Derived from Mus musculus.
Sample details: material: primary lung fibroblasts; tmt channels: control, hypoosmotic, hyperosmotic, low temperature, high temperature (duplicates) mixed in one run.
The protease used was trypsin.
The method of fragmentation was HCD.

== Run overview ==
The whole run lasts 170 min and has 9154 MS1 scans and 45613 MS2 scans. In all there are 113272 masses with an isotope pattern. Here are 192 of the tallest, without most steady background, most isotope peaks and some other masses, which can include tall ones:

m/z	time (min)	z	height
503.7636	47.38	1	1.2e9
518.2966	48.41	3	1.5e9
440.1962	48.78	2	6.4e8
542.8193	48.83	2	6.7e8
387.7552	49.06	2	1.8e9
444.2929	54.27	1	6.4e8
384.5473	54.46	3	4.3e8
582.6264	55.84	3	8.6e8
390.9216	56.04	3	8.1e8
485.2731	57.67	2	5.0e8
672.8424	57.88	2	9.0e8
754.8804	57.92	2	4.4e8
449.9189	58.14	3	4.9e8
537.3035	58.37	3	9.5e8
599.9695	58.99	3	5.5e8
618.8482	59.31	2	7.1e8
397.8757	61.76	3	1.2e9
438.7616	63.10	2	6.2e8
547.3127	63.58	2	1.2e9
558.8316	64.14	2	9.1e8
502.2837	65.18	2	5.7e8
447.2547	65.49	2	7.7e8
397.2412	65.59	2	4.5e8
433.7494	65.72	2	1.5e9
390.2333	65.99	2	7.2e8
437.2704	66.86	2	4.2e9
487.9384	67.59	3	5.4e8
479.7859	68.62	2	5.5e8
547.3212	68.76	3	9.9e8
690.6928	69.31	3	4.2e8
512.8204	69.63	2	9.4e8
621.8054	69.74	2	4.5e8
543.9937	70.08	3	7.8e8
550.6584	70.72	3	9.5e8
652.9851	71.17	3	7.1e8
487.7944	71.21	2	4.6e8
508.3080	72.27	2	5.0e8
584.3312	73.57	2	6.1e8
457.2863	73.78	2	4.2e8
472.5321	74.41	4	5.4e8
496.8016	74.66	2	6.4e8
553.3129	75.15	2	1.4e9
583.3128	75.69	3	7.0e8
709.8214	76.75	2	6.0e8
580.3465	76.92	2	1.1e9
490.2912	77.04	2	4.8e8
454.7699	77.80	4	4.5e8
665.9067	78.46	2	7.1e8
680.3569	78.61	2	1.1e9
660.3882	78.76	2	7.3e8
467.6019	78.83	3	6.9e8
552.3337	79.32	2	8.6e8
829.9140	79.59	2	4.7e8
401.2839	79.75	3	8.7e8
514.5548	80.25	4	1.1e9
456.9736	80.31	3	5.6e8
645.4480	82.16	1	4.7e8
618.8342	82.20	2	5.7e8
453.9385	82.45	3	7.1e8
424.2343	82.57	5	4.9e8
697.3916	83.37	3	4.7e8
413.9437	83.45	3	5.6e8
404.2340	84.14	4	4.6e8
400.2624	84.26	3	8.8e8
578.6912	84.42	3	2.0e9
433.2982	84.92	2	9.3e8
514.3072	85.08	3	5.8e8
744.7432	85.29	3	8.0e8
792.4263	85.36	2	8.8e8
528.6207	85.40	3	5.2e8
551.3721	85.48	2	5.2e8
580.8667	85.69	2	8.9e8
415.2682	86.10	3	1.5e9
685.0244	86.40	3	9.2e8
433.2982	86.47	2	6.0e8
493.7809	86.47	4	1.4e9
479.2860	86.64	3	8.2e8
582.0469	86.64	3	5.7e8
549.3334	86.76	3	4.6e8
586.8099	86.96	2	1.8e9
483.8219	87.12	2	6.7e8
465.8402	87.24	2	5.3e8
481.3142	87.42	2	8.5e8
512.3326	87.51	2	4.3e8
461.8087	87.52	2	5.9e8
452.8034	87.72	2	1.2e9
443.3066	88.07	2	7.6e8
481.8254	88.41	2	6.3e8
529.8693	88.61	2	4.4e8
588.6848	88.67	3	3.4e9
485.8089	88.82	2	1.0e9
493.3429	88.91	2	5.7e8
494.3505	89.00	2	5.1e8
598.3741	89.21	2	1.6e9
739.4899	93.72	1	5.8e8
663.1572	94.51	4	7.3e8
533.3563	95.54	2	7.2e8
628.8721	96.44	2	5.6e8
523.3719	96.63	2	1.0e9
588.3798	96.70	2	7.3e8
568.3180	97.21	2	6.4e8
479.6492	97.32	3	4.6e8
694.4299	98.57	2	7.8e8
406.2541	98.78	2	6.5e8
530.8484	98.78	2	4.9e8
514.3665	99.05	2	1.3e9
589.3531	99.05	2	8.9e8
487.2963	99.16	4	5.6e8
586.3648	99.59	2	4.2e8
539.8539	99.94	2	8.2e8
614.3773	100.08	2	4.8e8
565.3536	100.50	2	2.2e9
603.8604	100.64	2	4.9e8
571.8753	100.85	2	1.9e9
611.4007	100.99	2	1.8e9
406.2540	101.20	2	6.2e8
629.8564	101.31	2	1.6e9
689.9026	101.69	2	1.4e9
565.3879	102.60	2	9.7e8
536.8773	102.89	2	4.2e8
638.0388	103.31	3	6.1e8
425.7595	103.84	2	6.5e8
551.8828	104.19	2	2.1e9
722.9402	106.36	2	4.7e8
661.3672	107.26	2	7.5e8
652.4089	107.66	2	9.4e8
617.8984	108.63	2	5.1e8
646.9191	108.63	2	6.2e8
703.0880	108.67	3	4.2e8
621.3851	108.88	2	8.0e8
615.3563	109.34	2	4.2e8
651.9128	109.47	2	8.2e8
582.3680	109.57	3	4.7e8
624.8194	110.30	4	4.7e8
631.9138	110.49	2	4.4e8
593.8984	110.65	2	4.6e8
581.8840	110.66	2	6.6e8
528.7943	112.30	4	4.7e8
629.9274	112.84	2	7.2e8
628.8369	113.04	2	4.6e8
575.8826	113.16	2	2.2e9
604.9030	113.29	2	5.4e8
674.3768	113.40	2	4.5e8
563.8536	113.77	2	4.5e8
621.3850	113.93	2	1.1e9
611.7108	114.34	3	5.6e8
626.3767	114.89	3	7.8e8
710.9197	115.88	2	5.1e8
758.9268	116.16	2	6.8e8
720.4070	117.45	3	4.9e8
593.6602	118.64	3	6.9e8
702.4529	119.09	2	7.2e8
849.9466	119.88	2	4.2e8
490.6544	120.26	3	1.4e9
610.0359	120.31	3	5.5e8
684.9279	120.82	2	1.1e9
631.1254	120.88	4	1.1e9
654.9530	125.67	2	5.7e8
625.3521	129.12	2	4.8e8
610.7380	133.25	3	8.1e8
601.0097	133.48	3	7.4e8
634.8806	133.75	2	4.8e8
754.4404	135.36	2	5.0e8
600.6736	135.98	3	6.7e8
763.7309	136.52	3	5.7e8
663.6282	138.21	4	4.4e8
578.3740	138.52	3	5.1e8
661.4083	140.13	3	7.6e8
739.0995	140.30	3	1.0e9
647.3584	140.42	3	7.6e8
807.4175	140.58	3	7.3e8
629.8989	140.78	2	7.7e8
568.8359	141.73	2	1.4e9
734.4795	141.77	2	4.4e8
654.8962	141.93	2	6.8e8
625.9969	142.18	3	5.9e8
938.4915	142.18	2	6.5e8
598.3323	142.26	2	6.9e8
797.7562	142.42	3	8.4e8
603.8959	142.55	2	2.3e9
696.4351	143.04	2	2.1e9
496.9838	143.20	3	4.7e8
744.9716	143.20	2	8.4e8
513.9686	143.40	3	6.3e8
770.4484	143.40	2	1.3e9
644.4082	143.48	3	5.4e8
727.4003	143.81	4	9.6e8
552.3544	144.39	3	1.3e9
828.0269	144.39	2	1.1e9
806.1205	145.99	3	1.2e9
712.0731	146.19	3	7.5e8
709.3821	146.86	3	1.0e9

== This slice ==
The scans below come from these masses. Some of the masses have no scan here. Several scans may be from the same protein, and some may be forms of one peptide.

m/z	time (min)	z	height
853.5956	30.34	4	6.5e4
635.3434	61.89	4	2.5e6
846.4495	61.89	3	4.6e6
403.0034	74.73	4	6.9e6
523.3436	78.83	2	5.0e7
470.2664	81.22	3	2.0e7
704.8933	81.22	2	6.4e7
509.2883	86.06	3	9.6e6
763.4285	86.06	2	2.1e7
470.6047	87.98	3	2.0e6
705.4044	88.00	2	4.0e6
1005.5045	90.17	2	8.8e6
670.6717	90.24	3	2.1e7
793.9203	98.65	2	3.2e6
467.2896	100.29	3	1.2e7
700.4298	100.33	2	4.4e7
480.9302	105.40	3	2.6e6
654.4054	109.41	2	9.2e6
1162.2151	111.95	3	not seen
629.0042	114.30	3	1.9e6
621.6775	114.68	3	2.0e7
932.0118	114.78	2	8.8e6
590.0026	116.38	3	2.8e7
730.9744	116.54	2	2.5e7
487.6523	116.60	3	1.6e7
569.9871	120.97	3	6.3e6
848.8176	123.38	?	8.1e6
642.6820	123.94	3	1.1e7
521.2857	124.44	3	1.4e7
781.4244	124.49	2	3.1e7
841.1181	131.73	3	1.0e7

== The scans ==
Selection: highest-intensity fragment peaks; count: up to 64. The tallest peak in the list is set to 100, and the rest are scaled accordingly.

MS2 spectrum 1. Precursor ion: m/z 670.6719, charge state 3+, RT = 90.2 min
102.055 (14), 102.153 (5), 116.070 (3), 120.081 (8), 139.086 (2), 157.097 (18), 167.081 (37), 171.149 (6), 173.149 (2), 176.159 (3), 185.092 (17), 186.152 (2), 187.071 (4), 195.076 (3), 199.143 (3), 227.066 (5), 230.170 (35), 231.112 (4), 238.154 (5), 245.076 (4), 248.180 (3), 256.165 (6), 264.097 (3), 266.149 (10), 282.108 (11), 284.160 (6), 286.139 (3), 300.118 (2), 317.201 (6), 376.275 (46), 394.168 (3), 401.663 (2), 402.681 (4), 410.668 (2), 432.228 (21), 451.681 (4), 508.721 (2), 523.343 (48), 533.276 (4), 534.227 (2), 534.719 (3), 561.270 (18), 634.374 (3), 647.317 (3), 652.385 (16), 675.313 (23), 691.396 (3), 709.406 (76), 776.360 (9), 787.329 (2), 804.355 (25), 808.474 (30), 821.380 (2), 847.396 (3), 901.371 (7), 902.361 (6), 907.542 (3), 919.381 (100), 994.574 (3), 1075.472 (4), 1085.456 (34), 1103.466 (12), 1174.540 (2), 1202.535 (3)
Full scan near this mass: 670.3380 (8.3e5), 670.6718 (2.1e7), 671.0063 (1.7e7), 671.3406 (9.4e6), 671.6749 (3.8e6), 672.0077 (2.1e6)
Sequence: (+229.16)-SDENEDPSVVGEFK(+229.16) (firm)
From: Myoferlin (Myof, Q69ZN7)
Annotation: [(376.275, "y1"), (523.343, "y2"), (652.385, "y3"), (709.406, "y4"), (808.474, "y5"), (907.542, "y6"), (994.574, "y7"), (317.201, "b1"), (432.228, "b2"), (561.270, "b3"), (675.313, "b4"), (804.355, "b5"), (919.381, "b6"), (1103.466, "b8"), (1202.535, "b9"), (634.374, "y3-H2O"), (691.396, "y4-H2O"), (787.329, "b5-NH3"), (901.371, "b6-H2O"), (902.361, "b6-NH3"), (1085.456, "b8-H2O"), (533.276, "a3"), (647.317, "a4"), (776.360, "a5"), (1075.472, "a8"), (1174.540, "a9"), (157.097, "internal VG"), (167.081, "internal PS-H2O"), (171.149, "internal VV-CO"), (185.092, "internal PS"), (187.071, "internal GE"), (199.143, "internal VV"), (227.066, "internal DE-H2O"), (245.076, "internal DE"), (256.165, "internal VVG"), (266.149, "internal PSV-H2O"), (282.108, "internal DPS-H2O"), (284.160, "internal PSV"), (286.139, "internal VGE"), (300.118, "internal DPS"), (102.055, "Imm-E"), (120.081, "Imm-F"), (230.170, "tag ion")]

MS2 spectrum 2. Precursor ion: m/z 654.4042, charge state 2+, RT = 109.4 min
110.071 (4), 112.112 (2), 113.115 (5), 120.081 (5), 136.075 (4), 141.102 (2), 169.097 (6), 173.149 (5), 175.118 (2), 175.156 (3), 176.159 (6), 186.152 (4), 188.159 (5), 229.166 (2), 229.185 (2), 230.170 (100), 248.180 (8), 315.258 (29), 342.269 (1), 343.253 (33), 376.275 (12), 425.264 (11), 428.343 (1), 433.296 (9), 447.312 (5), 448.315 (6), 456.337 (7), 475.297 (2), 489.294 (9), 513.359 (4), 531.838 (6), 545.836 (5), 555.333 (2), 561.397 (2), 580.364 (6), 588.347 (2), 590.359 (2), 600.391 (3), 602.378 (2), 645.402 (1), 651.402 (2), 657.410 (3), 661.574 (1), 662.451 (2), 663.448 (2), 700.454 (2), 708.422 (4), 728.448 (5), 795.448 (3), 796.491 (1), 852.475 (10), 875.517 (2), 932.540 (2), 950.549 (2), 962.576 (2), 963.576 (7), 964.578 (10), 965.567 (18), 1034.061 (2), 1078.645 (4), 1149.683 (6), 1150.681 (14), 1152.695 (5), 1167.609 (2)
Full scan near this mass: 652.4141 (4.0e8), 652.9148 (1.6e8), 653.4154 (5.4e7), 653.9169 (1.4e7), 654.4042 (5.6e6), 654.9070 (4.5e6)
Sequence: (+229.16)-ILGSGAFGK(+229.16) (firm)
From: Platelet-derived growth factor receptor alpha (Pdgfra, P26618)
Annotation: [(376.275, "y1"), (433.296, "y2"), (580.364, "y3"), (651.402, "y4"), (708.422, "y5"), (795.448, "y6"), (852.475, "y7"), (965.567, "y8"), (343.253, "b1"), (456.337, "b2"), (513.359, "b3"), (600.391, "b4"), (657.410, "b5"), (728.448, "b6"), (875.517, "b7"), (932.540, "b8"), (315.258, "a1"), (428.343, "a2"), (700.454, "a6"), (645.402, "precursor-H2O^2"), (120.081, "Imm-F"), (230.170, "tag ion")]

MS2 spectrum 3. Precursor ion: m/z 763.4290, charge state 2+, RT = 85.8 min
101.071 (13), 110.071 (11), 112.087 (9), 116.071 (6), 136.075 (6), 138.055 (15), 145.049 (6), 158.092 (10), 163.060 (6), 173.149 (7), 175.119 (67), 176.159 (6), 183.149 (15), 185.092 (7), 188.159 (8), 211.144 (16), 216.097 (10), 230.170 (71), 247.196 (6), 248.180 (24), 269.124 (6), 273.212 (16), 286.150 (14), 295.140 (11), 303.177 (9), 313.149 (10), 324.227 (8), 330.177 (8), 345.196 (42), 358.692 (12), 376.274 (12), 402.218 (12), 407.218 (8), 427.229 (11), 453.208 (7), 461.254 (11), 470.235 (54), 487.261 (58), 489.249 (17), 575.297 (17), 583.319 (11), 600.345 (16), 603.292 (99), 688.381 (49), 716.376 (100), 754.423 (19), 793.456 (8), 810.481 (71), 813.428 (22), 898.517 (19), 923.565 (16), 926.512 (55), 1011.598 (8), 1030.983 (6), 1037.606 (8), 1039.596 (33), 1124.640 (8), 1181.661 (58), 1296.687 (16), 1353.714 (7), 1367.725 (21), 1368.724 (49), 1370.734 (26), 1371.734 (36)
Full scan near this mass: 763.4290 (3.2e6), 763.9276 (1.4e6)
Sequence: (+229.16)-DGSNLPILPSQR (firm)
From: Myoferlin (Myof, Q69ZN7)
Annotation: [(175.119, "y1"), (303.177, "y2"), (487.261, "y4"), (600.345, "y5"), (810.481, "y7"), (923.565, "y8"), (1037.606, "y9"), (1124.640, "y10"), (1181.661, "y11"), (345.196, "b1"), (402.218, "b2"), (489.249, "b3"), (603.292, "b4"), (716.376, "b5"), (813.428, "b6"), (926.512, "b7"), (1039.596, "b8"), (158.092, "y1-NH3"), (286.150, "y2-NH3"), (470.235, "y4-NH3"), (583.319, "y5-NH3"), (793.456, "y7-NH3"), (461.254, "a3"), (575.297, "a4"), (688.381, "a5"), (898.517, "a7"), (1011.598, "a8"), (754.423, "precursor-H2O^2"), (183.149, "internal LP-CO"), (185.092, "internal PS"), (211.144, "internal LP"), (216.097, "internal SQ"), (295.140, "internal PSQ-H2O"), (313.149, "internal PSQ"), (324.227, "internal LPI"), (101.071, "Imm-Q"), (112.087, "Imm-R-NH3"), (230.170, "tag ion")]

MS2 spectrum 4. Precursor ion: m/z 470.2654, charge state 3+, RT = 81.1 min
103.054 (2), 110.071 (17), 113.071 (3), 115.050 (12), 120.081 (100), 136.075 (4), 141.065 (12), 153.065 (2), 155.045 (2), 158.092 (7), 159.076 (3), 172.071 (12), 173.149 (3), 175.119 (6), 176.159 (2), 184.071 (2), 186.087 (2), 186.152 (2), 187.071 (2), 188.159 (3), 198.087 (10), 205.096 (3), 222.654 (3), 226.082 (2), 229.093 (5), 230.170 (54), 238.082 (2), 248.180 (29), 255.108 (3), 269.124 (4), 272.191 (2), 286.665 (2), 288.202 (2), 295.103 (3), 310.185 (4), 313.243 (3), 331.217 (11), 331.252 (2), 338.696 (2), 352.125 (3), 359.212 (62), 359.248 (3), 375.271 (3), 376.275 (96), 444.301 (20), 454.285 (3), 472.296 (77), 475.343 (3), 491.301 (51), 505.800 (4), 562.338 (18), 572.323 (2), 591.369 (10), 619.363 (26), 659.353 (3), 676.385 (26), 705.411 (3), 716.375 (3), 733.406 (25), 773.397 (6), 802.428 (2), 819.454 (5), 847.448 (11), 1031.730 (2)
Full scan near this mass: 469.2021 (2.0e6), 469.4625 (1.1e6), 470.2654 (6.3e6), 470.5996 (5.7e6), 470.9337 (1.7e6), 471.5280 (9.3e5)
Sequence: (+229.16)-EIFGGNADK(+229.16) (firm)
From: Myoferlin (Myof, Q69ZN7)
Annotation: [(376.275, "y1"), (491.301, "y2"), (562.338, "y3"), (338.696, "y4^2"), (359.212, "b1"), (472.296, "b2"), (619.363, "b3"), (676.385, "b4"), (733.406, "b5"), (847.448, "b6"), (359.248, "y1-NH3"), (659.353, "y4-NH3"), (716.375, "y5-NH3"), (773.397, "y6-NH3"), (454.285, "b2-H2O"), (331.217, "a1"), (444.301, "a2"), (591.369, "a3"), (705.411, "a5"), (819.454, "a6"), (115.050, "internal GG"), (158.092, "internal NA-CO"), (159.076, "internal AD-CO"), (172.071, "internal GN"), (186.087, "internal NA"), (187.071, "internal AD"), (205.096, "internal FG"), (229.093, "internal GGN"), (120.081, "Imm-F"), (230.170, "tag ion")]

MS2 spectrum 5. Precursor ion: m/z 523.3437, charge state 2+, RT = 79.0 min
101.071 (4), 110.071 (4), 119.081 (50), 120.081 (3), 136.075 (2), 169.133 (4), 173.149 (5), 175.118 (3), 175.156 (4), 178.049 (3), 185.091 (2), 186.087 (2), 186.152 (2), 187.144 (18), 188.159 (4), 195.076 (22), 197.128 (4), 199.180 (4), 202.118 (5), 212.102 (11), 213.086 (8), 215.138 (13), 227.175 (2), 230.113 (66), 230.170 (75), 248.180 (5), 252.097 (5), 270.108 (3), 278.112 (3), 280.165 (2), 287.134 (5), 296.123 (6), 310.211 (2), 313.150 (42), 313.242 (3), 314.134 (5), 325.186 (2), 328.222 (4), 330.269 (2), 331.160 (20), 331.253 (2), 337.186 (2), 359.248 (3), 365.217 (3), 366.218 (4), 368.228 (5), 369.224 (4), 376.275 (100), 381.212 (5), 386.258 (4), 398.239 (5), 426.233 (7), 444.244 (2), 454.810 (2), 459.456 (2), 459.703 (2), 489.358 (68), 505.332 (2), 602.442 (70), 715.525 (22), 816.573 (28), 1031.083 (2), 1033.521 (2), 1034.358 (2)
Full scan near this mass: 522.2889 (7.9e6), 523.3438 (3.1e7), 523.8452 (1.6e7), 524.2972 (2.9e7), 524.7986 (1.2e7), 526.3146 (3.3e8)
Sequence: TQTILLK(+229.16) (good)
From: Myoferlin (Myof, Q69ZN7) (or a close relative)
Annotation: [(376.275, "y1"), (489.358, "y2"), (602.442, "y3"), (715.525, "y4"), (816.573, "y5"), (230.113, "b2"), (331.160, "b3"), (444.244, "b4"), (359.248, "y1-NH3"), (212.102, "b2-H2O"), (213.086, "b2-NH3"), (313.150, "b3-H2O"), (314.134, "b3-NH3"), (426.233, "b4-H2O"), (202.118, "a2"), (187.144, "internal TI-CO"), (197.128, "internal TI-H2O"), (199.180, "internal IL-CO"), (215.138, "internal TI"), (227.175, "internal IL"), (310.211, "internal TIL-H2O"), (328.222, "internal TIL"), (101.071, "Imm-Q"), (230.170, "tag ion")]

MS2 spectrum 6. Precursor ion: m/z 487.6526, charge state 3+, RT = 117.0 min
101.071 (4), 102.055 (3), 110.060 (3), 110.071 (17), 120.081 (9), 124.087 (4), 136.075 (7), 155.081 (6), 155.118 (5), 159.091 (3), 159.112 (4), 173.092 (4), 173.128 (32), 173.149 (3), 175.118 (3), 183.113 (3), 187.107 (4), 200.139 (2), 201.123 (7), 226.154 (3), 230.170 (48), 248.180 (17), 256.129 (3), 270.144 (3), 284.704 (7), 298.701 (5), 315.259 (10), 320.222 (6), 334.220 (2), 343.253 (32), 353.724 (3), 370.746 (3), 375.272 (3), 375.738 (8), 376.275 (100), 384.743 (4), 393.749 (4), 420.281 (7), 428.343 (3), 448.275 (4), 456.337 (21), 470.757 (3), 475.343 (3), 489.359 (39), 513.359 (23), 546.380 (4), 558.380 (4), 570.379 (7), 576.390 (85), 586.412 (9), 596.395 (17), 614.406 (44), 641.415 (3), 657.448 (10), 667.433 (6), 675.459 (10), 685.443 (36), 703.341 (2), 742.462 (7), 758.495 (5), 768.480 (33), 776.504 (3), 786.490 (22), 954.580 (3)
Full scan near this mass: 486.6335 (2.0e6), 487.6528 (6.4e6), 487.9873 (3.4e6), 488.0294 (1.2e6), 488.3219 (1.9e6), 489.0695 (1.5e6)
Sequence: (+229.16)-LIGTATVSLK(+229.16) (firm)
From: Myoferlin (Myof, Q69ZN7)
Annotation: [(376.275, "y1"), (489.359, "y2"), (576.390, "y3"), (675.459, "y4"), (776.504, "y5"), (343.253, "b1"), (456.337, "b2"), (513.359, "b3"), (614.406, "b4"), (685.443, "b5"), (786.490, "b6"), (558.380, "y3-H2O"), (657.448, "y4-H2O"), (758.495, "y5-H2O"), (596.395, "b4-H2O"), (667.433, "b5-H2O"), (768.480, "b6-H2O"), (954.580, "b8-H2O"), (315.259, "a1"), (428.343, "a2"), (586.412, "a4"), (155.081, "internal TA-H2O"), (159.112, "internal VS-CO"), (173.092, "internal TA"), (173.128, "internal TV-CO"), (183.113, "internal TV-H2O"), (187.107, "internal VS"), (201.123, "internal TV"), (230.170, "tag ion")]

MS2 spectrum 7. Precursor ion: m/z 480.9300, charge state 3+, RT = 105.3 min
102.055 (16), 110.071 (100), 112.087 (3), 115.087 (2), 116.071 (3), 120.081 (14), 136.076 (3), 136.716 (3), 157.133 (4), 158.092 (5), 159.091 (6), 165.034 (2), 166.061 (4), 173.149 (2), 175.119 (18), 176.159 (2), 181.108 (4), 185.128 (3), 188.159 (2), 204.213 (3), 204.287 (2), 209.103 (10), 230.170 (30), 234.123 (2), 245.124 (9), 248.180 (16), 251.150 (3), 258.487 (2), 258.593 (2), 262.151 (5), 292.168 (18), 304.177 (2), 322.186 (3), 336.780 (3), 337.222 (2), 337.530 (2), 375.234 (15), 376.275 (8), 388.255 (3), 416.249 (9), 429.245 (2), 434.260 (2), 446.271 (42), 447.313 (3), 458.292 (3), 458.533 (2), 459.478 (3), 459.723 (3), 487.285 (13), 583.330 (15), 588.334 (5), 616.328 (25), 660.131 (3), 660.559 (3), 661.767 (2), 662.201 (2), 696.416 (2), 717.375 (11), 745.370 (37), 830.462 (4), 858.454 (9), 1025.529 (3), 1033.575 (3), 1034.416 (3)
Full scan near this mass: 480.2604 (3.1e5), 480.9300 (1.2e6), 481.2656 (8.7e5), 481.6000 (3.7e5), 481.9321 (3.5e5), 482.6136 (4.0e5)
Sequence: (+229.16)-WAEELHALSR (firm)
From: Protein arginine N-methyltransferase 9 (Prmt9, Q3U3W5)
Annotation: [(175.119, "y1"), (262.151, "y2"), (375.234, "y3"), (446.271, "y4"), (583.330, "y5"), (292.168, "y5^2"), (696.416, "y6"), (1025.529, "y9"), (416.249, "b1"), (487.285, "b2"), (616.328, "b3"), (745.370, "b4"), (858.454, "b5"), (158.092, "y1-NH3"), (245.124, "y2-NH3"), (429.245, "y4-NH3"), (388.255, "a1"), (588.334, "a3"), (717.375, "a4"), (830.462, "a5"), (157.133, "internal AL-CO"), (181.108, "internal HA-CO"), (185.128, "internal AL"), (209.103, "internal HA"), (251.150, "internal LH"), (322.186, "internal LHA"), (102.055, "Imm-E"), (110.071, "Imm-H"), (112.087, "Imm-R-NH3"), (159.091, "Imm-W"), (230.170, "tag ion")]

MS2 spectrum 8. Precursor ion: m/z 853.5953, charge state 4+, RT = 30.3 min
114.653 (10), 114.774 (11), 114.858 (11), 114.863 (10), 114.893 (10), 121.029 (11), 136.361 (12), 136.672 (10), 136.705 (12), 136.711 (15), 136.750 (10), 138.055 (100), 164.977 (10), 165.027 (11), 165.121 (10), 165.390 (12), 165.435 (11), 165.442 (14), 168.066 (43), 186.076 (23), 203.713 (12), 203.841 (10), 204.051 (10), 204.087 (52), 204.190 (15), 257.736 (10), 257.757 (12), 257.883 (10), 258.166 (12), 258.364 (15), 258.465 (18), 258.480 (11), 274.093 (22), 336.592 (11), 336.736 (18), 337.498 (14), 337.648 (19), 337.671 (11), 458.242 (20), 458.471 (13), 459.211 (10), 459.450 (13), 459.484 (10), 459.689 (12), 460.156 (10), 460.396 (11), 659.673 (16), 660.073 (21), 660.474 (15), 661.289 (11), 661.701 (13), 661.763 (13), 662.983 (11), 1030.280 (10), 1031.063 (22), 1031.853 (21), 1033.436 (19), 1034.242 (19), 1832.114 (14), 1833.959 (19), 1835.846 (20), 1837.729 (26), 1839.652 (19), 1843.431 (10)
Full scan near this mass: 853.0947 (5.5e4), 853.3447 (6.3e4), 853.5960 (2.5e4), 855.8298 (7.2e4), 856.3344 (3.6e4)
Sequence: no confident match

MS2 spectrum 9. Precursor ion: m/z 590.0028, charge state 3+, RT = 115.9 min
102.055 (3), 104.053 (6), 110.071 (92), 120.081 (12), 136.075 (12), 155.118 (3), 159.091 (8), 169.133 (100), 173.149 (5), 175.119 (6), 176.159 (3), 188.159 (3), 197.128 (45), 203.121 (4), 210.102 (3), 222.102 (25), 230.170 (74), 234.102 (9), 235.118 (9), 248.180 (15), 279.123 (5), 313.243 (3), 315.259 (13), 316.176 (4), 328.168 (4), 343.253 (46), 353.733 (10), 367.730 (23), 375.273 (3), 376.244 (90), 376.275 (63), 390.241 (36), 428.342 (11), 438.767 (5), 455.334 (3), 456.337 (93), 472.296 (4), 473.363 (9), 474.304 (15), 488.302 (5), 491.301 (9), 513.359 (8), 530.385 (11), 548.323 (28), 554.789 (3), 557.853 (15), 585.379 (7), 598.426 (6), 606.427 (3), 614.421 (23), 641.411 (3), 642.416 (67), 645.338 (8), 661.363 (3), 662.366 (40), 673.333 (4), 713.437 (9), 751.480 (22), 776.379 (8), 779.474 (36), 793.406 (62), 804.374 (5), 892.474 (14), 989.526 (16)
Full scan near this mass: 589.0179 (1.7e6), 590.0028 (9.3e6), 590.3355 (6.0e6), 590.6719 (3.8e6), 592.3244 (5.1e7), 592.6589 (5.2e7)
Sequence: (+229.16)-LLWHPVMNGDK(+229.16) (firm)
From: Myoferlin (Myof, Q69ZN7)
Annotation: [(376.275, "y1"), (491.301, "y2"), (548.323, "y3"), (662.366, "y4"), (793.406, "y5"), (892.474, "y6"), (989.526, "y7"), (343.253, "b1"), (456.337, "b2"), (642.416, "b3"), (779.474, "b4"), (390.241, "b4^2"), (438.767, "b5^2"), (488.302, "b6^2"), (645.338, "y4-NH3"), (776.379, "y5-NH3"), (554.789, "y8-H2O^2"), (315.259, "a1"), (428.342, "a2"), (614.421, "a3"), (751.480, "a4"), (169.133, "internal PV-CO"), (197.128, "internal PV"), (235.118, "internal HP"), (328.168, "internal PVM"), (104.053, "Imm-M"), (110.071, "Imm-H"), (159.091, "Imm-W"), (230.170, "tag ion")]

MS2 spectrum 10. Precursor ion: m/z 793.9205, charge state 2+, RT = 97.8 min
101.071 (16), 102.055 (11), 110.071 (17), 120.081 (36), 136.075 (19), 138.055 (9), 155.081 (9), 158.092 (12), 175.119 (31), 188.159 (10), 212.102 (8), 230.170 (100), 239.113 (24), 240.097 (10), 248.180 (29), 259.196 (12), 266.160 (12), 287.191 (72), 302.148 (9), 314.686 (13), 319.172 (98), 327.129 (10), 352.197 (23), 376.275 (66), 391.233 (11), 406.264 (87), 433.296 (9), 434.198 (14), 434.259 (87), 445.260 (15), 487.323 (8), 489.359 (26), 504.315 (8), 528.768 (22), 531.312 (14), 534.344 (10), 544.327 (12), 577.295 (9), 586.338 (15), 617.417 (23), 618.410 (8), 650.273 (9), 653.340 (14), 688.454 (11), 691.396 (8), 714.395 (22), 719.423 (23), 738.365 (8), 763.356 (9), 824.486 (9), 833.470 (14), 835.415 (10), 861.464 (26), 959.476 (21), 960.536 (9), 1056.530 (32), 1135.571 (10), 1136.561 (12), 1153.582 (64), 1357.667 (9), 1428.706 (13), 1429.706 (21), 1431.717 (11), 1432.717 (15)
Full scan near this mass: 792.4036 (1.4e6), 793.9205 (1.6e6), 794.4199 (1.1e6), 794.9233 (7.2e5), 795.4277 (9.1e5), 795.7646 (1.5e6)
Sequence: (+229.16)-GFPPPVLSEDGSR (firm)
From: Myoferlin (Myof, Q69ZN7)
Annotation: [(175.119, "y1"), (319.172, "y3"), (434.198, "y4"), (650.273, "y6"), (763.356, "y7"), (959.476, "y9"), (1056.530, "y10"), (528.768, "y10^2"), (1153.582, "y11"), (577.295, "y11^2"), (287.191, "b1"), (434.259, "b2"), (531.312, "b3"), (824.486, "b6"), (158.092, "y1-NH3"), (302.148, "y3-NH3"), (1135.571, "y11-H2O"), (1136.561, "y11-NH3"), (259.196, "a1"), (406.264, "a2"), (391.233, "internal PPPV"), (504.315, "internal PPPVL"), (102.055, "Imm-E"), (120.081, "Imm-F"), (230.170, "tag ion")]

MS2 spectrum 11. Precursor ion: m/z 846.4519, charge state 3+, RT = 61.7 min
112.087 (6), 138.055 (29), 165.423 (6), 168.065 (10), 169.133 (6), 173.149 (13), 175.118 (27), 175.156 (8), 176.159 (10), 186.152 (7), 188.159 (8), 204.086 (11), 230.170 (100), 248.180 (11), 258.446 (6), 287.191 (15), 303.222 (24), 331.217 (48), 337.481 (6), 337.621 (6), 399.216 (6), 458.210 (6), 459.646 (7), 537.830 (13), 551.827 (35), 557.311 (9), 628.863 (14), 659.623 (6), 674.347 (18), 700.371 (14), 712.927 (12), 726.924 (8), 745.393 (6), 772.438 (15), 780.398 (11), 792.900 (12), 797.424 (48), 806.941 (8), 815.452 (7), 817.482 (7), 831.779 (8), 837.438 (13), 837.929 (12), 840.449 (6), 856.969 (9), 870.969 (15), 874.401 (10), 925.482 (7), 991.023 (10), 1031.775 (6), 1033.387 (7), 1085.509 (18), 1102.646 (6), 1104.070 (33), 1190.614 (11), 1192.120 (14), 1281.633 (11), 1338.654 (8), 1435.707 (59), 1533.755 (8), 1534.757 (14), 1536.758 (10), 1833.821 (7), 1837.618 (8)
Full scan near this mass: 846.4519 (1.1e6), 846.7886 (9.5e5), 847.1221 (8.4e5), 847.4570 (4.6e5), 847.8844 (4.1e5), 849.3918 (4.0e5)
Sequence: (+229.16)-TPESTK(+229.16)PGPVC(+57.02)QPPVSQNR (firm)
From: Ankyrin repeat domain-containing protein 40 (Ankrd40, Q5SUE8)
Annotation: [(175.118, "y1"), (700.371, "y6"), (797.424, "y7"), (399.216, "y7^2"), (925.482, "y8"), (1085.509, "y9"), (1281.633, "y11"), (1338.654, "y12"), (1435.707, "y13"), (991.023, "y16^2"), (1104.070, "y18^2"), (331.217, "b1"), (557.311, "b3"), (745.393, "b5"), (1102.646, "b6"), (551.827, "b6^2"), (628.863, "b8^2"), (726.924, "b10^2"), (806.941, "b11^2"), (870.969, "b12^2"), (780.398, "y7-NH3"), (303.222, "a1"), (840.449, "precursor-H2O^3"), (772.438, "internal PESTK(+229.16)"), (112.087, "Imm-R-NH3"), (230.170, "tag ion")]

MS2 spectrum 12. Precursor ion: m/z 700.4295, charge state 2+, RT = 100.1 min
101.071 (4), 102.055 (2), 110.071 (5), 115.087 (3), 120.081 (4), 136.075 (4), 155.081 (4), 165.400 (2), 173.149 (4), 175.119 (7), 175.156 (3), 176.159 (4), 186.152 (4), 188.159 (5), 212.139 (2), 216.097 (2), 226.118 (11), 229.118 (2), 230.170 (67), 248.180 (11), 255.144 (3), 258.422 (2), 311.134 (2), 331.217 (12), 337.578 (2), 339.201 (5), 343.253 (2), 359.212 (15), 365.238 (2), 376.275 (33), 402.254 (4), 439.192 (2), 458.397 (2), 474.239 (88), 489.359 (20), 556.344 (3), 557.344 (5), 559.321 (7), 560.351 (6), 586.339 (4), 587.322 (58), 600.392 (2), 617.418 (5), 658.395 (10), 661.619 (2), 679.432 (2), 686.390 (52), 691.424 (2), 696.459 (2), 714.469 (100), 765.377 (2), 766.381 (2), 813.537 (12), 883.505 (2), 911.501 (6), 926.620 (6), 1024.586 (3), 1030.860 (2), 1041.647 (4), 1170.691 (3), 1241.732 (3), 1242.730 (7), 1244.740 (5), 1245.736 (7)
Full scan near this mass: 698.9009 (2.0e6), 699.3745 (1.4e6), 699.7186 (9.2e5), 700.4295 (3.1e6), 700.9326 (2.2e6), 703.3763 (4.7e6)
Sequence: (+229.16)-EDIVPQLK(+229.16) (firm)
From: Myoferlin (Myof, Q69ZN7)
Annotation: [(376.275, "y1"), (489.359, "y2"), (617.418, "y3"), (714.469, "y4"), (813.537, "y5"), (926.620, "y6"), (1041.647, "y7"), (359.212, "b1"), (474.239, "b2"), (587.322, "b3"), (686.390, "b4"), (911.501, "b6"), (1024.586, "b7"), (600.392, "y3-NH3"), (696.459, "y4-H2O"), (331.217, "a1"), (658.395, "a4"), (883.505, "a6"), (691.424, "precursor-H2O^2"), (226.118, "internal PQ"), (229.118, "internal DI"), (339.201, "internal PQL"), (101.071, "Imm-Q"), (102.055, "Imm-E"), (230.170, "tag ion")]

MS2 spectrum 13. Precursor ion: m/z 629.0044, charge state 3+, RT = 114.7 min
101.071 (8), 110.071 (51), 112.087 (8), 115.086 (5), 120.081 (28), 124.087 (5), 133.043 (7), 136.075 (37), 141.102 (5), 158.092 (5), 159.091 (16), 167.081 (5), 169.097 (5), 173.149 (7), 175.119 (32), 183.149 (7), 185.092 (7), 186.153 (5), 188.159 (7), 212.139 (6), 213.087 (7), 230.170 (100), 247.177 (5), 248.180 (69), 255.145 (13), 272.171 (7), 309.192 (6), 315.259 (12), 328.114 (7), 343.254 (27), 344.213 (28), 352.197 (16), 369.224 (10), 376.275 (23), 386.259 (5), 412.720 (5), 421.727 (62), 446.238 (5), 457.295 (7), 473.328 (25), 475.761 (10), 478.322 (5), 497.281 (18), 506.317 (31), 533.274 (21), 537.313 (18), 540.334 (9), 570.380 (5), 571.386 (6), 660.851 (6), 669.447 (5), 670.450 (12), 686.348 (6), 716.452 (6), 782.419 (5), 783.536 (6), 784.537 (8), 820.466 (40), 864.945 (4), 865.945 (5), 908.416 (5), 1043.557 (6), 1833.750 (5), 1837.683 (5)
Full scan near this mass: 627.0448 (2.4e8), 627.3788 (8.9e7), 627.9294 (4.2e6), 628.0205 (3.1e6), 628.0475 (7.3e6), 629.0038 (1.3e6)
Sequence: (+229.16)-IYPLPDDPSVPAPPR, carrying a sodium ion in place of a proton (+21.982 Da) at an undetermined site (good)
From: Myoferlin (Myof, Q69ZN7)
Annotation: [(175.119, "y1"), (272.171, "y2"), (369.224, "y3"), (537.313, "y5"), (820.466, "y8"), (343.254, "b1"), (506.317, "b2"), (716.452, "b4"), (158.092, "y1-NH3"), (255.145, "y2-NH3"), (352.197, "y3-NH3"), (315.259, "a1"), (478.322, "a2"), (112.087, "Imm-R-NH3"), (136.075, "Imm-Y"), (230.170, "tag ion")]

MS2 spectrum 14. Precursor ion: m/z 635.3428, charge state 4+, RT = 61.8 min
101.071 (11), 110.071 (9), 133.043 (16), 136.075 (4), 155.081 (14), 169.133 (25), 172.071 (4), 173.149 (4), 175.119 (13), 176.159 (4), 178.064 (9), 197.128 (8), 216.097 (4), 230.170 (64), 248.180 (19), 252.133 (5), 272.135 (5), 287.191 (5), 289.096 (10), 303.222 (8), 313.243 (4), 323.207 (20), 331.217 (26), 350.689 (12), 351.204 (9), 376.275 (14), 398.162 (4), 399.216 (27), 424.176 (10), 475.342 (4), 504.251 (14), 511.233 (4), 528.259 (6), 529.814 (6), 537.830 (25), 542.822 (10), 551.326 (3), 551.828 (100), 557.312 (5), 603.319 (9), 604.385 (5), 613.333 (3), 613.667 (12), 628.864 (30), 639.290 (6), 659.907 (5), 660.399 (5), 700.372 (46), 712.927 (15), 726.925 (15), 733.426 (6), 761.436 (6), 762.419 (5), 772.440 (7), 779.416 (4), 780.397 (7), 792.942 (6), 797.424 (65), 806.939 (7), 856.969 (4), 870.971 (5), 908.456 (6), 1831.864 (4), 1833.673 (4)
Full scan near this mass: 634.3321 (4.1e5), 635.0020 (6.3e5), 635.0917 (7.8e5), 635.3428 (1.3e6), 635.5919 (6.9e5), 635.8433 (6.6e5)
Sequence: (+229.16)-TPESTK(+229.16)PGPVC(+57.02)QPPVSQNR with an M+1 precursor (firm)
From: Ankyrin repeat domain-containing protein 40 (Ankrd40, Q5SUE8)
Annotation: [(175.119, "y1"), (504.251, "y4"), (603.319, "y5"), (700.372, "y6"), (350.689, "y6^2"), (797.424, "y7"), (399.216, "y7^2"), (331.217, "b1"), (557.312, "b3"), (551.828, "b6^2"), (628.864, "b8^2"), (726.925, "b10^2"), (806.939, "b11^2"), (870.971, "b12^2"), (272.135, "y2-NH3"), (779.416, "y7-H2O"), (780.397, "y7-NH3"), (908.456, "y8-NH3"), (542.822, "b6-H2O^2"), (303.222, "a1"), (155.081, "internal PG"), (169.133, "internal PV-CO"), (197.128, "internal PV"), (216.097, "internal SQ"), (252.133, "internal PGP"), (289.096, "internal C(+57.02)Q"), (351.204, "internal PGPV"), (511.233, "internal PGPVC(+57.02)"), (639.290, "internal PGPVC(+57.02)Q"), (772.440, "internal PESTK(+229.16)"), (101.071, "Imm-Q"), (133.043, "Imm-C(cam)"), (230.170, "tag ion")]

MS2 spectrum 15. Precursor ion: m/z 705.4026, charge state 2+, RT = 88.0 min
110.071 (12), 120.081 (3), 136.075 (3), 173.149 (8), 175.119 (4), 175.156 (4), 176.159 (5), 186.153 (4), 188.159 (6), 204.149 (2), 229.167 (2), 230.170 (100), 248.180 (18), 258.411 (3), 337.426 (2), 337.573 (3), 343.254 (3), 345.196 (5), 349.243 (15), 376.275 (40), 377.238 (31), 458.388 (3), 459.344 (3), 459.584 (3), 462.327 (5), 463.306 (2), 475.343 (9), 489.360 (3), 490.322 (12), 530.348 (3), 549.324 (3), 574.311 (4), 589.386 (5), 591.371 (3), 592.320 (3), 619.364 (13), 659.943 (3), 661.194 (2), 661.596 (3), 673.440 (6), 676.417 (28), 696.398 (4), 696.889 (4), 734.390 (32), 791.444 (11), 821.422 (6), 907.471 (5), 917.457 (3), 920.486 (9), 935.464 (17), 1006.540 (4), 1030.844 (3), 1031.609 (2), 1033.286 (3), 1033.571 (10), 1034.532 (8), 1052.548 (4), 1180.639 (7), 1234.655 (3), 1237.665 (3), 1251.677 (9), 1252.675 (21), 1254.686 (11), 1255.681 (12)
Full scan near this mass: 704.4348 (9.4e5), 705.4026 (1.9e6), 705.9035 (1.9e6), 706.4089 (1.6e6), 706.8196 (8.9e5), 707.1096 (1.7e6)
Sequence: (+229.16)-FLEDSNVK(+229.16) (firm)
From: Calmin (Clmn, Q8C5W0)
Annotation: [(376.275, "y1"), (475.343, "y2"), (589.386, "y3"), (676.417, "y4"), (791.444, "y5"), (920.486, "y6"), (1033.571, "y7"), (377.238, "b1"), (490.322, "b2"), (619.364, "b3"), (734.390, "b4"), (821.422, "b5"), (935.464, "b6"), (1034.532, "b7"), (917.457, "b6-H2O"), (349.243, "a1"), (462.327, "a2"), (591.371, "a3"), (907.471, "a6"), (1006.540, "a7"), (696.398, "precursor-H2O^2"), (696.889, "precursor-NH3^2"), (120.081, "Imm-F"), (230.170, "tag ion")]

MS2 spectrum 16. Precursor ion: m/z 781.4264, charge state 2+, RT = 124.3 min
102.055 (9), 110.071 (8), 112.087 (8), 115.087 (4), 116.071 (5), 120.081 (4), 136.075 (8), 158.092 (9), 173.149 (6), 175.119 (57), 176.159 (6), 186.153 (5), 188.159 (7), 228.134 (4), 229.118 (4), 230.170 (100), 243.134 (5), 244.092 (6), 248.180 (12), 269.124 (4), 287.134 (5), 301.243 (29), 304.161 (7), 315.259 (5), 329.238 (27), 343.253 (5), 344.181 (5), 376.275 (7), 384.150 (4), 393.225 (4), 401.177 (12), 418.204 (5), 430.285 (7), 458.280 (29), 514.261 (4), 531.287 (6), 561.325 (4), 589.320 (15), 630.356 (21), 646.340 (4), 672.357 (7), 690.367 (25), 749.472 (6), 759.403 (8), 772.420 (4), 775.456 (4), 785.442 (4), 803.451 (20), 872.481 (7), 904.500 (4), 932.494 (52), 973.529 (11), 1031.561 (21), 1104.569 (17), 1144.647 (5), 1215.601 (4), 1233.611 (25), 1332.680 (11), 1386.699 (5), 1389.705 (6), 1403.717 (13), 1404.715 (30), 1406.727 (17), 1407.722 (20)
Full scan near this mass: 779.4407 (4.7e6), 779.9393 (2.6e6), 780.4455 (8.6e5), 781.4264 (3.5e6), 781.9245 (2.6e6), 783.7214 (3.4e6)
Sequence: (+229.16)-VEMTLEVLNER (firm)
From: Myoferlin (Myof, Q69ZN7)
Annotation: [(175.119, "y1"), (304.161, "y2"), (418.204, "y3"), (531.287, "y4"), (630.356, "y5"), (759.403, "y6"), (872.481, "y7"), (973.529, "y8"), (1104.569, "y9"), (1233.611, "y10"), (329.238, "b1"), (458.280, "b2"), (589.320, "b3"), (690.367, "b4"), (803.451, "b5"), (932.494, "b6"), (1031.561, "b7"), (1144.647, "b8"), (158.092, "y1-NH3"), (287.134, "y2-NH3"), (401.177, "y3-NH3"), (514.261, "y4-NH3"), (1215.601, "y10-H2O"), (672.357, "b4-H2O"), (785.442, "b5-H2O"), (301.243, "a1"), (430.285, "a2"), (561.325, "a3"), (775.456, "a5"), (904.500, "a6"), (772.420, "precursor-H2O^2"), (228.134, "internal LN"), (229.118, "internal EV"), (243.134, "internal LE"), (244.092, "internal NE"), (344.181, "internal TLE"), (102.055, "Imm-E"), (112.087, "Imm-R-NH3"), (230.170, "tag ion")]

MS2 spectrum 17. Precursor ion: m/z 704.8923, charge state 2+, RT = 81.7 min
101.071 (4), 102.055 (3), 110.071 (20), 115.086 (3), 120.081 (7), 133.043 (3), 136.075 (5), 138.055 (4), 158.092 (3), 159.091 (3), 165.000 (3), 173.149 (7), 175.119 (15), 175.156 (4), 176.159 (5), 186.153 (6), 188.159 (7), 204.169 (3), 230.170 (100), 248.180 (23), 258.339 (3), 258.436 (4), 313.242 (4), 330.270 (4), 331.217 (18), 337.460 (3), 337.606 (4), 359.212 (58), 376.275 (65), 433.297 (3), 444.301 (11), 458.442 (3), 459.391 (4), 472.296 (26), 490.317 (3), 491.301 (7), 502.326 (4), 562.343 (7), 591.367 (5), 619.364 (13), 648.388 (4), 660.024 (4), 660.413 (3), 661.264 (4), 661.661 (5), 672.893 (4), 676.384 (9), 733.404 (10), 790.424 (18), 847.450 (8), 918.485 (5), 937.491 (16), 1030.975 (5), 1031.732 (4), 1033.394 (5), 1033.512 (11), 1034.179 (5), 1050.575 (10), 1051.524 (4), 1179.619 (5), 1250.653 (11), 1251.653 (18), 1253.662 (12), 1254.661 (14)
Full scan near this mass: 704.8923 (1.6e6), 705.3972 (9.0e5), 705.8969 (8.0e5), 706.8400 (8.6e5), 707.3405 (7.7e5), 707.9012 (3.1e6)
Same neutral mass as scan 4, in a different charge state. Recurring here: scan 4's b2, b3, b4, b5, b6, y1, y2 and y3.
Sequence: (+229.16)-EIFGGNADK(+229.16) (firm)
From: Myoferlin (Myof, Q69ZN7)
Annotation: [(376.275, "y1"), (491.301, "y2"), (562.343, "y3"), (790.424, "y6"), (937.491, "y7"), (1050.575, "y8"), (359.212, "b1"), (472.296, "b2"), (619.364, "b3"), (676.384, "b4"), (733.404, "b5"), (847.450, "b6"), (918.485, "b7"), (1033.512, "b8"), (331.217, "a1"), (444.301, "a2"), (591.367, "a3"), (648.388, "a4"), (102.055, "Imm-E"), (120.081, "Imm-F"), (230.170, "tag ion")]

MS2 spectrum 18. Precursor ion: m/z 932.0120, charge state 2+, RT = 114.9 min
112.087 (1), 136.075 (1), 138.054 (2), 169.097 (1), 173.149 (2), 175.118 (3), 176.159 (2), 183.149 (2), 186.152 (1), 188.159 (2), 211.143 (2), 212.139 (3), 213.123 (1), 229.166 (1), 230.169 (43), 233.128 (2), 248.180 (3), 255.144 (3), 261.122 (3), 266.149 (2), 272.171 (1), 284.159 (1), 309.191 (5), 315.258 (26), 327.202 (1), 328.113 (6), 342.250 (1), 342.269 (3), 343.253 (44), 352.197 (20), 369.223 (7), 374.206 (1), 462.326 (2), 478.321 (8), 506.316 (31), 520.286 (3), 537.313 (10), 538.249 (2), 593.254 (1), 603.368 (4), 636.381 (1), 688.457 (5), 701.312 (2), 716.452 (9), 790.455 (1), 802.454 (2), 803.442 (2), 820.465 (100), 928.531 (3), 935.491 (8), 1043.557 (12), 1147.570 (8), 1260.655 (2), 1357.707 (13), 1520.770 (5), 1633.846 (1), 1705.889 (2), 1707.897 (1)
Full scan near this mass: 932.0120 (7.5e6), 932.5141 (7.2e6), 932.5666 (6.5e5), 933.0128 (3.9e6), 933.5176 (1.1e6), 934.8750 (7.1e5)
Relative to scan 13, this peptide measures about 21.98 Da lighter. The peaks in common include that scan's b1, b2, b4, y1, y2, y3, y5 and y8.
Sequence: (+229.16)-IYPLPDDPSVPAPPR (firm)
From: Myoferlin (Myof, Q69ZN7)
Annotation: [(175.118, "y1"), (272.171, "y2"), (369.223, "y3"), (537.313, "y5"), (636.381, "y6"), (820.465, "y8"), (935.491, "y9"), (1147.570, "y11"), (1260.655, "y12"), (1357.707, "y13"), (1520.770, "y14"), (343.253, "b1"), (506.316, "b2"), (603.368, "b3"), (716.452, "b4"), (928.531, "b6"), (1043.557, "b7"), (255.144, "y2-NH3"), (352.197, "y3-NH3"), (520.286, "y5-NH3"), (802.454, "y8-H2O"), (803.442, "y8-NH3"), (315.258, "a1"), (478.321, "a2"), (688.457, "a4"), (169.097, "internal PA"), (183.149, "internal PL-CO"), (211.143, "internal PL"), (233.128, "internal YP-CO"), (261.122, "internal YP"), (266.149, "internal PAP"), (284.159, "internal PSV"), (328.113, "internal PDD"), (374.206, "internal YPL"), (538.249, "internal PLPDD"), (112.087, "Imm-R-NH3"), (136.075, "Imm-Y"), (230.169, "tag ion")]

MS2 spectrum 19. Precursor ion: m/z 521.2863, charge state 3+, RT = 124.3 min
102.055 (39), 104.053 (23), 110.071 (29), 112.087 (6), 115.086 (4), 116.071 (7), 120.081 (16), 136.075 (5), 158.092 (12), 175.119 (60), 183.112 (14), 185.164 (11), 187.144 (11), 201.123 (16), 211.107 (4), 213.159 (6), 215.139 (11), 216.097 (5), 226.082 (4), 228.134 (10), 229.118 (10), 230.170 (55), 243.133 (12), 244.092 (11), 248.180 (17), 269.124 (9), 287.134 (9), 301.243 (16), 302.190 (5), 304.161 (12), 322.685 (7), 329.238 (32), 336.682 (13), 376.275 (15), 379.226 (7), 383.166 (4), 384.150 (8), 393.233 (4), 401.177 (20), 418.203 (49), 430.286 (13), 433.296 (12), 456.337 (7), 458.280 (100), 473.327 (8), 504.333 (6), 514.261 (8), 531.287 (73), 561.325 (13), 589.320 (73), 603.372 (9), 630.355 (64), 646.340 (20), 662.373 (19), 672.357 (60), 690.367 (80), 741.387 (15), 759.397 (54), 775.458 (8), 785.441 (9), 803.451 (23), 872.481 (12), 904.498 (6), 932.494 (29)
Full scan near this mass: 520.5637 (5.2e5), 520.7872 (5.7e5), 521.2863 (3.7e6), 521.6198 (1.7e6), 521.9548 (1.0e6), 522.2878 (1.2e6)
The same neutral mass as scan 16, in a different charge state and at about the same time. The peaks in common include that scan's b6, y1, y2, y3, y4, y5, y6 and y7.
Sequence: (+229.16)-VEMTLEVLNER (firm)
From: Myoferlin (Myof, Q69ZN7)
Annotation: [(175.119, "y1"), (304.161, "y2"), (418.203, "y3"), (531.287, "y4"), (630.355, "y5"), (759.397, "y6"), (872.481, "y7"), (329.238, "b1"), (458.280, "b2"), (589.320, "b3"), (690.367, "b4"), (803.451, "b5"), (932.494, "b6"), (158.092, "y1-NH3"), (287.134, "y2-NH3"), (401.177, "y3-NH3"), (514.261, "y4-NH3"), (741.387, "y6-H2O"), (672.357, "b4-H2O"), (785.441, "b5-H2O"), (301.243, "a1"), (430.286, "a2"), (561.325, "a3"), (662.373, "a4"), (775.458, "a5"), (904.498, "a6"), (185.164, "internal VL-CO"), (187.144, "internal TL-CO"), (201.123, "internal EV-CO"), (211.107, "internal EV-H2O"), (213.159, "internal VL"), (215.139, "internal TL"), (216.097, "internal NE-CO"), (226.082, "internal NE-H2O"), (228.134, "internal LN"), (229.118, "internal EV"), (243.133, "internal LE"), (244.092, "internal NE"), (102.055, "Imm-E"), (104.053, "Imm-M"), (112.087, "Imm-R-NH3"), (230.170, "tag ion")]

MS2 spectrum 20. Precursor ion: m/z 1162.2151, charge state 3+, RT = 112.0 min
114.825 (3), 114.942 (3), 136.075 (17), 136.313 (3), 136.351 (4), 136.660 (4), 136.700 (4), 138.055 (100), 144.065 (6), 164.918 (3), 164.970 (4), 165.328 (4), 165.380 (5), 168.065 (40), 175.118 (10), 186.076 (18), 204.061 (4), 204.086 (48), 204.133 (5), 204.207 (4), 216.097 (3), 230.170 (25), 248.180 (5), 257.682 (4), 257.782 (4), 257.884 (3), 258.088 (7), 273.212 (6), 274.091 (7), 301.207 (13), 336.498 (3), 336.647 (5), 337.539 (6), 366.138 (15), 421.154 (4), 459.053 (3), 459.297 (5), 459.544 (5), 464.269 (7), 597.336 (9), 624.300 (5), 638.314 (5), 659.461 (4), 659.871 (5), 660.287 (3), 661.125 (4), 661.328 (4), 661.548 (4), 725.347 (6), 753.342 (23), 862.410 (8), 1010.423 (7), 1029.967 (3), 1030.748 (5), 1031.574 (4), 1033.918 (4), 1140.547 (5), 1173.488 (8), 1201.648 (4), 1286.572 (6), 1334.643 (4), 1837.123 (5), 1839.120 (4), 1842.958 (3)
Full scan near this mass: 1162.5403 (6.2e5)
Sequence: no peptide assigned

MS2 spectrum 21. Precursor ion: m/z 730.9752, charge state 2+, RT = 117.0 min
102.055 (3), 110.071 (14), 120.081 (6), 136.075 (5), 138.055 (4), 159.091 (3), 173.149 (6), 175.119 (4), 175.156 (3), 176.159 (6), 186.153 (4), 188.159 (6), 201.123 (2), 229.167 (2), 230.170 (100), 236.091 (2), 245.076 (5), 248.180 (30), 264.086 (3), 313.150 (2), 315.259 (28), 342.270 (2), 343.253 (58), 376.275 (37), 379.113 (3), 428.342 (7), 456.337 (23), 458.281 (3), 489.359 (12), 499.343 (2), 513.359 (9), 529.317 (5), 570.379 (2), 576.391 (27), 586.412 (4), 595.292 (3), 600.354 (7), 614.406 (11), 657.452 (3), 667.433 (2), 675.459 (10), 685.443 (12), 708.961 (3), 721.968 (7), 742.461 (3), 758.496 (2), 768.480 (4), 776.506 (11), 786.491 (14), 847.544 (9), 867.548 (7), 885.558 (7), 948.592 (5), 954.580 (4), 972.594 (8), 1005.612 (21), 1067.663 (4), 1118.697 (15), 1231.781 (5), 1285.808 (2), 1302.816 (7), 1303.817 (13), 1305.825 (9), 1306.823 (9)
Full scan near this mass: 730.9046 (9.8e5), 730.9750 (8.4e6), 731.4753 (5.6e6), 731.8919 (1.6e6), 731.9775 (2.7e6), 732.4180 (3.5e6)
Same neutral mass as scan 6, in a different charge state and at about the same time. Shared peaks include that scan's b4, b5, b6, y1, y2, y3, y4 and y5.
Sequence: (+229.16)-LIGTATVSLK(+229.16) (firm)
From: Myoferlin (Myof, Q69ZN7)
Annotation: [(376.275, "y1"), (489.359, "y2"), (576.391, "y3"), (675.459, "y4"), (776.506, "y5"), (847.544, "y6"), (948.592, "y7"), (1005.612, "y8"), (1118.697, "y9"), (343.253, "b1"), (456.337, "b2"), (513.359, "b3"), (614.406, "b4"), (685.443, "b5"), (786.491, "b6"), (885.558, "b7"), (972.594, "b8"), (657.452, "y4-H2O"), (758.496, "y5-H2O"), (667.433, "b5-H2O"), (768.480, "b6-H2O"), (867.548, "b7-H2O"), (954.580, "b8-H2O"), (1067.663, "b9-H2O"), (315.259, "a1"), (428.342, "a2"), (586.412, "a4"), (721.968, "precursor-H2O^2"), (201.123, "internal TV"), (230.170, "tag ion")]

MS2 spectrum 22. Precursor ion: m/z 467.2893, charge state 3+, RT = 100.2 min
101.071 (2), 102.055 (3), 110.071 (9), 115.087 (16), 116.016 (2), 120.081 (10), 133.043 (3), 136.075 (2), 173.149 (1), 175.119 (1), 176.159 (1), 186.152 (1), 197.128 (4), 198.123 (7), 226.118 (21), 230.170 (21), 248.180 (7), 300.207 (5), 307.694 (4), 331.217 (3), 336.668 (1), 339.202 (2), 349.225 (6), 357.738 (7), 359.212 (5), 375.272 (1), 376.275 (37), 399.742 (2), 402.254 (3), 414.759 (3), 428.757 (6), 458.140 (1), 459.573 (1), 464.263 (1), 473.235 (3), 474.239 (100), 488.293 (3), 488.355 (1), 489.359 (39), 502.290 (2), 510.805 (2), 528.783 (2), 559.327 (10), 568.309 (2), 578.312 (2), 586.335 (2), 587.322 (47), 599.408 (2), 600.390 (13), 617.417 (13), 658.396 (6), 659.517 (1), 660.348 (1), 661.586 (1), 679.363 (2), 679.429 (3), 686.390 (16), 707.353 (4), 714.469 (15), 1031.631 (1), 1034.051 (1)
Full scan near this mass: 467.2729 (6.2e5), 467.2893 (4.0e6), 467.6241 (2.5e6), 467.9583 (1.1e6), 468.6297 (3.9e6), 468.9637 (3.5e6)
Same neutral mass as scan 12, at another charge and at about the same time. The peaks in common include that scan's b1, b2, b3, b4, y1, y2, y3 and y4.
Sequence: (+229.16)-EDIVPQLK(+229.16) (firm)
From: Myoferlin (Myof, Q69ZN7)
Annotation: [(376.275, "y1"), (489.359, "y2"), (617.417, "y3"), (714.469, "y4"), (357.738, "y4^2"), (359.212, "b1"), (474.239, "b2"), (587.322, "b3"), (686.390, "b4"), (599.408, "y3-H2O"), (600.390, "y3-NH3"), (349.225, "y4-NH3^2"), (331.217, "a1"), (559.327, "a3"), (658.396, "a4"), (197.128, "internal VP"), (198.123, "internal PQ-CO"), (226.118, "internal PQ"), (339.202, "internal PQL"), (101.071, "Imm-Q"), (102.055, "Imm-E"), (230.170, "tag ion")]

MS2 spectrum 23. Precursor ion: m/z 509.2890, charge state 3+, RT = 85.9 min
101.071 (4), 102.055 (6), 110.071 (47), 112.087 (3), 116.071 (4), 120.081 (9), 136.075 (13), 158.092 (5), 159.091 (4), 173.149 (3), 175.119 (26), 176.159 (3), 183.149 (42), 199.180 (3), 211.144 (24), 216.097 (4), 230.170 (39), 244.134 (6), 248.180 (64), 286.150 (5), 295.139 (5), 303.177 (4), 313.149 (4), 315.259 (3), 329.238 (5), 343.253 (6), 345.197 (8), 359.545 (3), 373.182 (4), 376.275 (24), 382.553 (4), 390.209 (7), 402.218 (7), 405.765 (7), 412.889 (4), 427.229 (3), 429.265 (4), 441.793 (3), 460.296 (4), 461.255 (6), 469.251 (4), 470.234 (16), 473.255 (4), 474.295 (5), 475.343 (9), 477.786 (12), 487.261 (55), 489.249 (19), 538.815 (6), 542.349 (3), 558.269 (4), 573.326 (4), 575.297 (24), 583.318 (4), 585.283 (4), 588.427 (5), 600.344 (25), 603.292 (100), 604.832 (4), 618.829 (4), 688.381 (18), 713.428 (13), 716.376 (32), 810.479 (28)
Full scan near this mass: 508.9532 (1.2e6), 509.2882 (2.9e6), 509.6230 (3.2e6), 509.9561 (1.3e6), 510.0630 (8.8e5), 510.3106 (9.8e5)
Same neutral mass as scan 3, at another charge and at about the same time. Recurring here: that scan's b3, b4, b5, y1, y2, y4, y5 and y7.
Sequence: (+229.16)-DGSNLPILPSQR (firm)
From: Myoferlin (Myof, Q69ZN7)
Annotation: [(175.119, "y1"), (303.177, "y2"), (390.209, "y3"), (487.261, "y4"), (244.134, "y4^2"), (600.344, "y5"), (713.428, "y6"), (810.479, "y7"), (345.197, "b1"), (402.218, "b2"), (489.249, "b3"), (603.292, "b4"), (716.376, "b5"), (158.092, "y1-NH3"), (286.150, "y2-NH3"), (373.182, "y3-NH3"), (469.251, "y4-H2O"), (470.234, "y4-NH3"), (583.318, "y5-NH3"), (585.283, "b4-H2O"), (461.255, "a3"), (575.297, "a4"), (688.381, "a5"), (183.149, "internal LP-CO"), (211.144, "internal LP"), (216.097, "internal SQ"), (295.139, "internal PSQ-H2O"), (313.149, "internal PSQ"), (101.071, "Imm-Q"), (112.087, "Imm-R-NH3"), (230.170, "tag ion")]

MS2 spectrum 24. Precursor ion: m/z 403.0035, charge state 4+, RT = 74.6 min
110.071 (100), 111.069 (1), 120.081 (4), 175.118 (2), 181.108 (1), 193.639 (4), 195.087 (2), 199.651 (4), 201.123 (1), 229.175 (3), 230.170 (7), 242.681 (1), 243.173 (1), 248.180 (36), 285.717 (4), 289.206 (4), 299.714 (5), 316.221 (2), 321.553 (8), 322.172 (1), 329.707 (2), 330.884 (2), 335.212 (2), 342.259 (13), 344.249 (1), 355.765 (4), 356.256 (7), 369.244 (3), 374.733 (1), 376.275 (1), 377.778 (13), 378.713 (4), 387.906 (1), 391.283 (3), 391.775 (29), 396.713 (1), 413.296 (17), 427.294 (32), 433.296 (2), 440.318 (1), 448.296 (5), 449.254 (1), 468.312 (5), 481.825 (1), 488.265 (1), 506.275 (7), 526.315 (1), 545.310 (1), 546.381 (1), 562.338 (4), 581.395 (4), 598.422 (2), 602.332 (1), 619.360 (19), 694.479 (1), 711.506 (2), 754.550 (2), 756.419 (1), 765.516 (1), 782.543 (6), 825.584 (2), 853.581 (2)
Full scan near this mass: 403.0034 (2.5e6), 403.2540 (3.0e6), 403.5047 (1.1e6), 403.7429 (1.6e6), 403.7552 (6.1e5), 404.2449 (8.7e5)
Sequence: no confident match

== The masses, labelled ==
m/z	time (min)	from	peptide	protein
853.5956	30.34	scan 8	no label	-
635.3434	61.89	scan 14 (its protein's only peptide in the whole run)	(+229.16)-TPESTK(+229.16)PGPVC(+57.02)QPPVSQNR with an M+1 precursor	Ankrd40 (rests on one peptide)
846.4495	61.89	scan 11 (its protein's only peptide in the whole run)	(+229.16)-TPESTK(+229.16)PGPVC(+57.02)QPPVSQNR	Ankrd40 (rests on one peptide)
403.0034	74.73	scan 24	no label	-
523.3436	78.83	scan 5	TQTILLK(+229.16)	Myof (or a close relative)
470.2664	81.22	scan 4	(+229.16)-EIFGGNADK(+229.16)	Myof
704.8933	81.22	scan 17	(+229.16)-EIFGGNADK(+229.16)	Myof
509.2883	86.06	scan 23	(+229.16)-DGSNLPILPSQR	Myof
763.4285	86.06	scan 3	(+229.16)-DGSNLPILPSQR	Myof
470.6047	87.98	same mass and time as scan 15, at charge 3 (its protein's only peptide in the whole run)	(+229.16)-FLEDSNVK(+229.16)	Clmn (rests on one peptide)
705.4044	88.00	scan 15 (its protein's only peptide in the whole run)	(+229.16)-FLEDSNVK(+229.16)	Clmn (rests on one peptide)
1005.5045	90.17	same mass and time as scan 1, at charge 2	(+229.16)-SDENEDPSVVGEFK(+229.16)	Myof
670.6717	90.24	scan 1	(+229.16)-SDENEDPSVVGEFK(+229.16)	Myof
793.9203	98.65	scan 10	(+229.16)-GFPPPVLSEDGSR	Myof
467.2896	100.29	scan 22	(+229.16)-EDIVPQLK(+229.16)	Myof
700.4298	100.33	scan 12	(+229.16)-EDIVPQLK(+229.16)	Myof
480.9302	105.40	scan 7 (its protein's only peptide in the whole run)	(+229.16)-WAEELHALSR	Prmt9 (rests on one peptide)
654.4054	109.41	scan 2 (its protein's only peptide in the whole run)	(+229.16)-ILGSGAFGK(+229.16)	Pdgfra (rests on one peptide)
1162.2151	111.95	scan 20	no label	-
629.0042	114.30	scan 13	(+229.16)-IYPLPDDPSVPAPPR, carrying a sodium ion in place of a proton (+21.982 Da) at an undetermined site	Myof
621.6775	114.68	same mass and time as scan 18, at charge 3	(+229.16)-IYPLPDDPSVPAPPR	Myof
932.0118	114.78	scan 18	(+229.16)-IYPLPDDPSVPAPPR	Myof
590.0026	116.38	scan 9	(+229.16)-LLWHPVMNGDK(+229.16)	Myof
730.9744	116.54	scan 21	(+229.16)-LIGTATVSLK(+229.16)	Myof
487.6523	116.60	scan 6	(+229.16)-LIGTATVSLK(+229.16)	Myof
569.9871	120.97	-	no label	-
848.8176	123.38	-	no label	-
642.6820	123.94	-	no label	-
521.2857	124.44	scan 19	(+229.16)-VEMTLEVLNER	Myof
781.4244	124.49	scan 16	(+229.16)-VEMTLEVLNER	Myof
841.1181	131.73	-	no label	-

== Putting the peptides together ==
- Scans 1, 3, 4, 5, 6, 9, 10, 12, 13, 16, 17, 18, 19, 21, 22 and 23: 10 peptides of Myoferlin (Myof, Q69ZN7). These scans cover residues 80-89, 383-391, 800-806, 1235-1245, 1262-1273, 1396-1403, 1495-1508, 1513-1527, 1672-1684 and 1953-1963 of its 2048 residues. 1 of the peptides could also come from a close relative.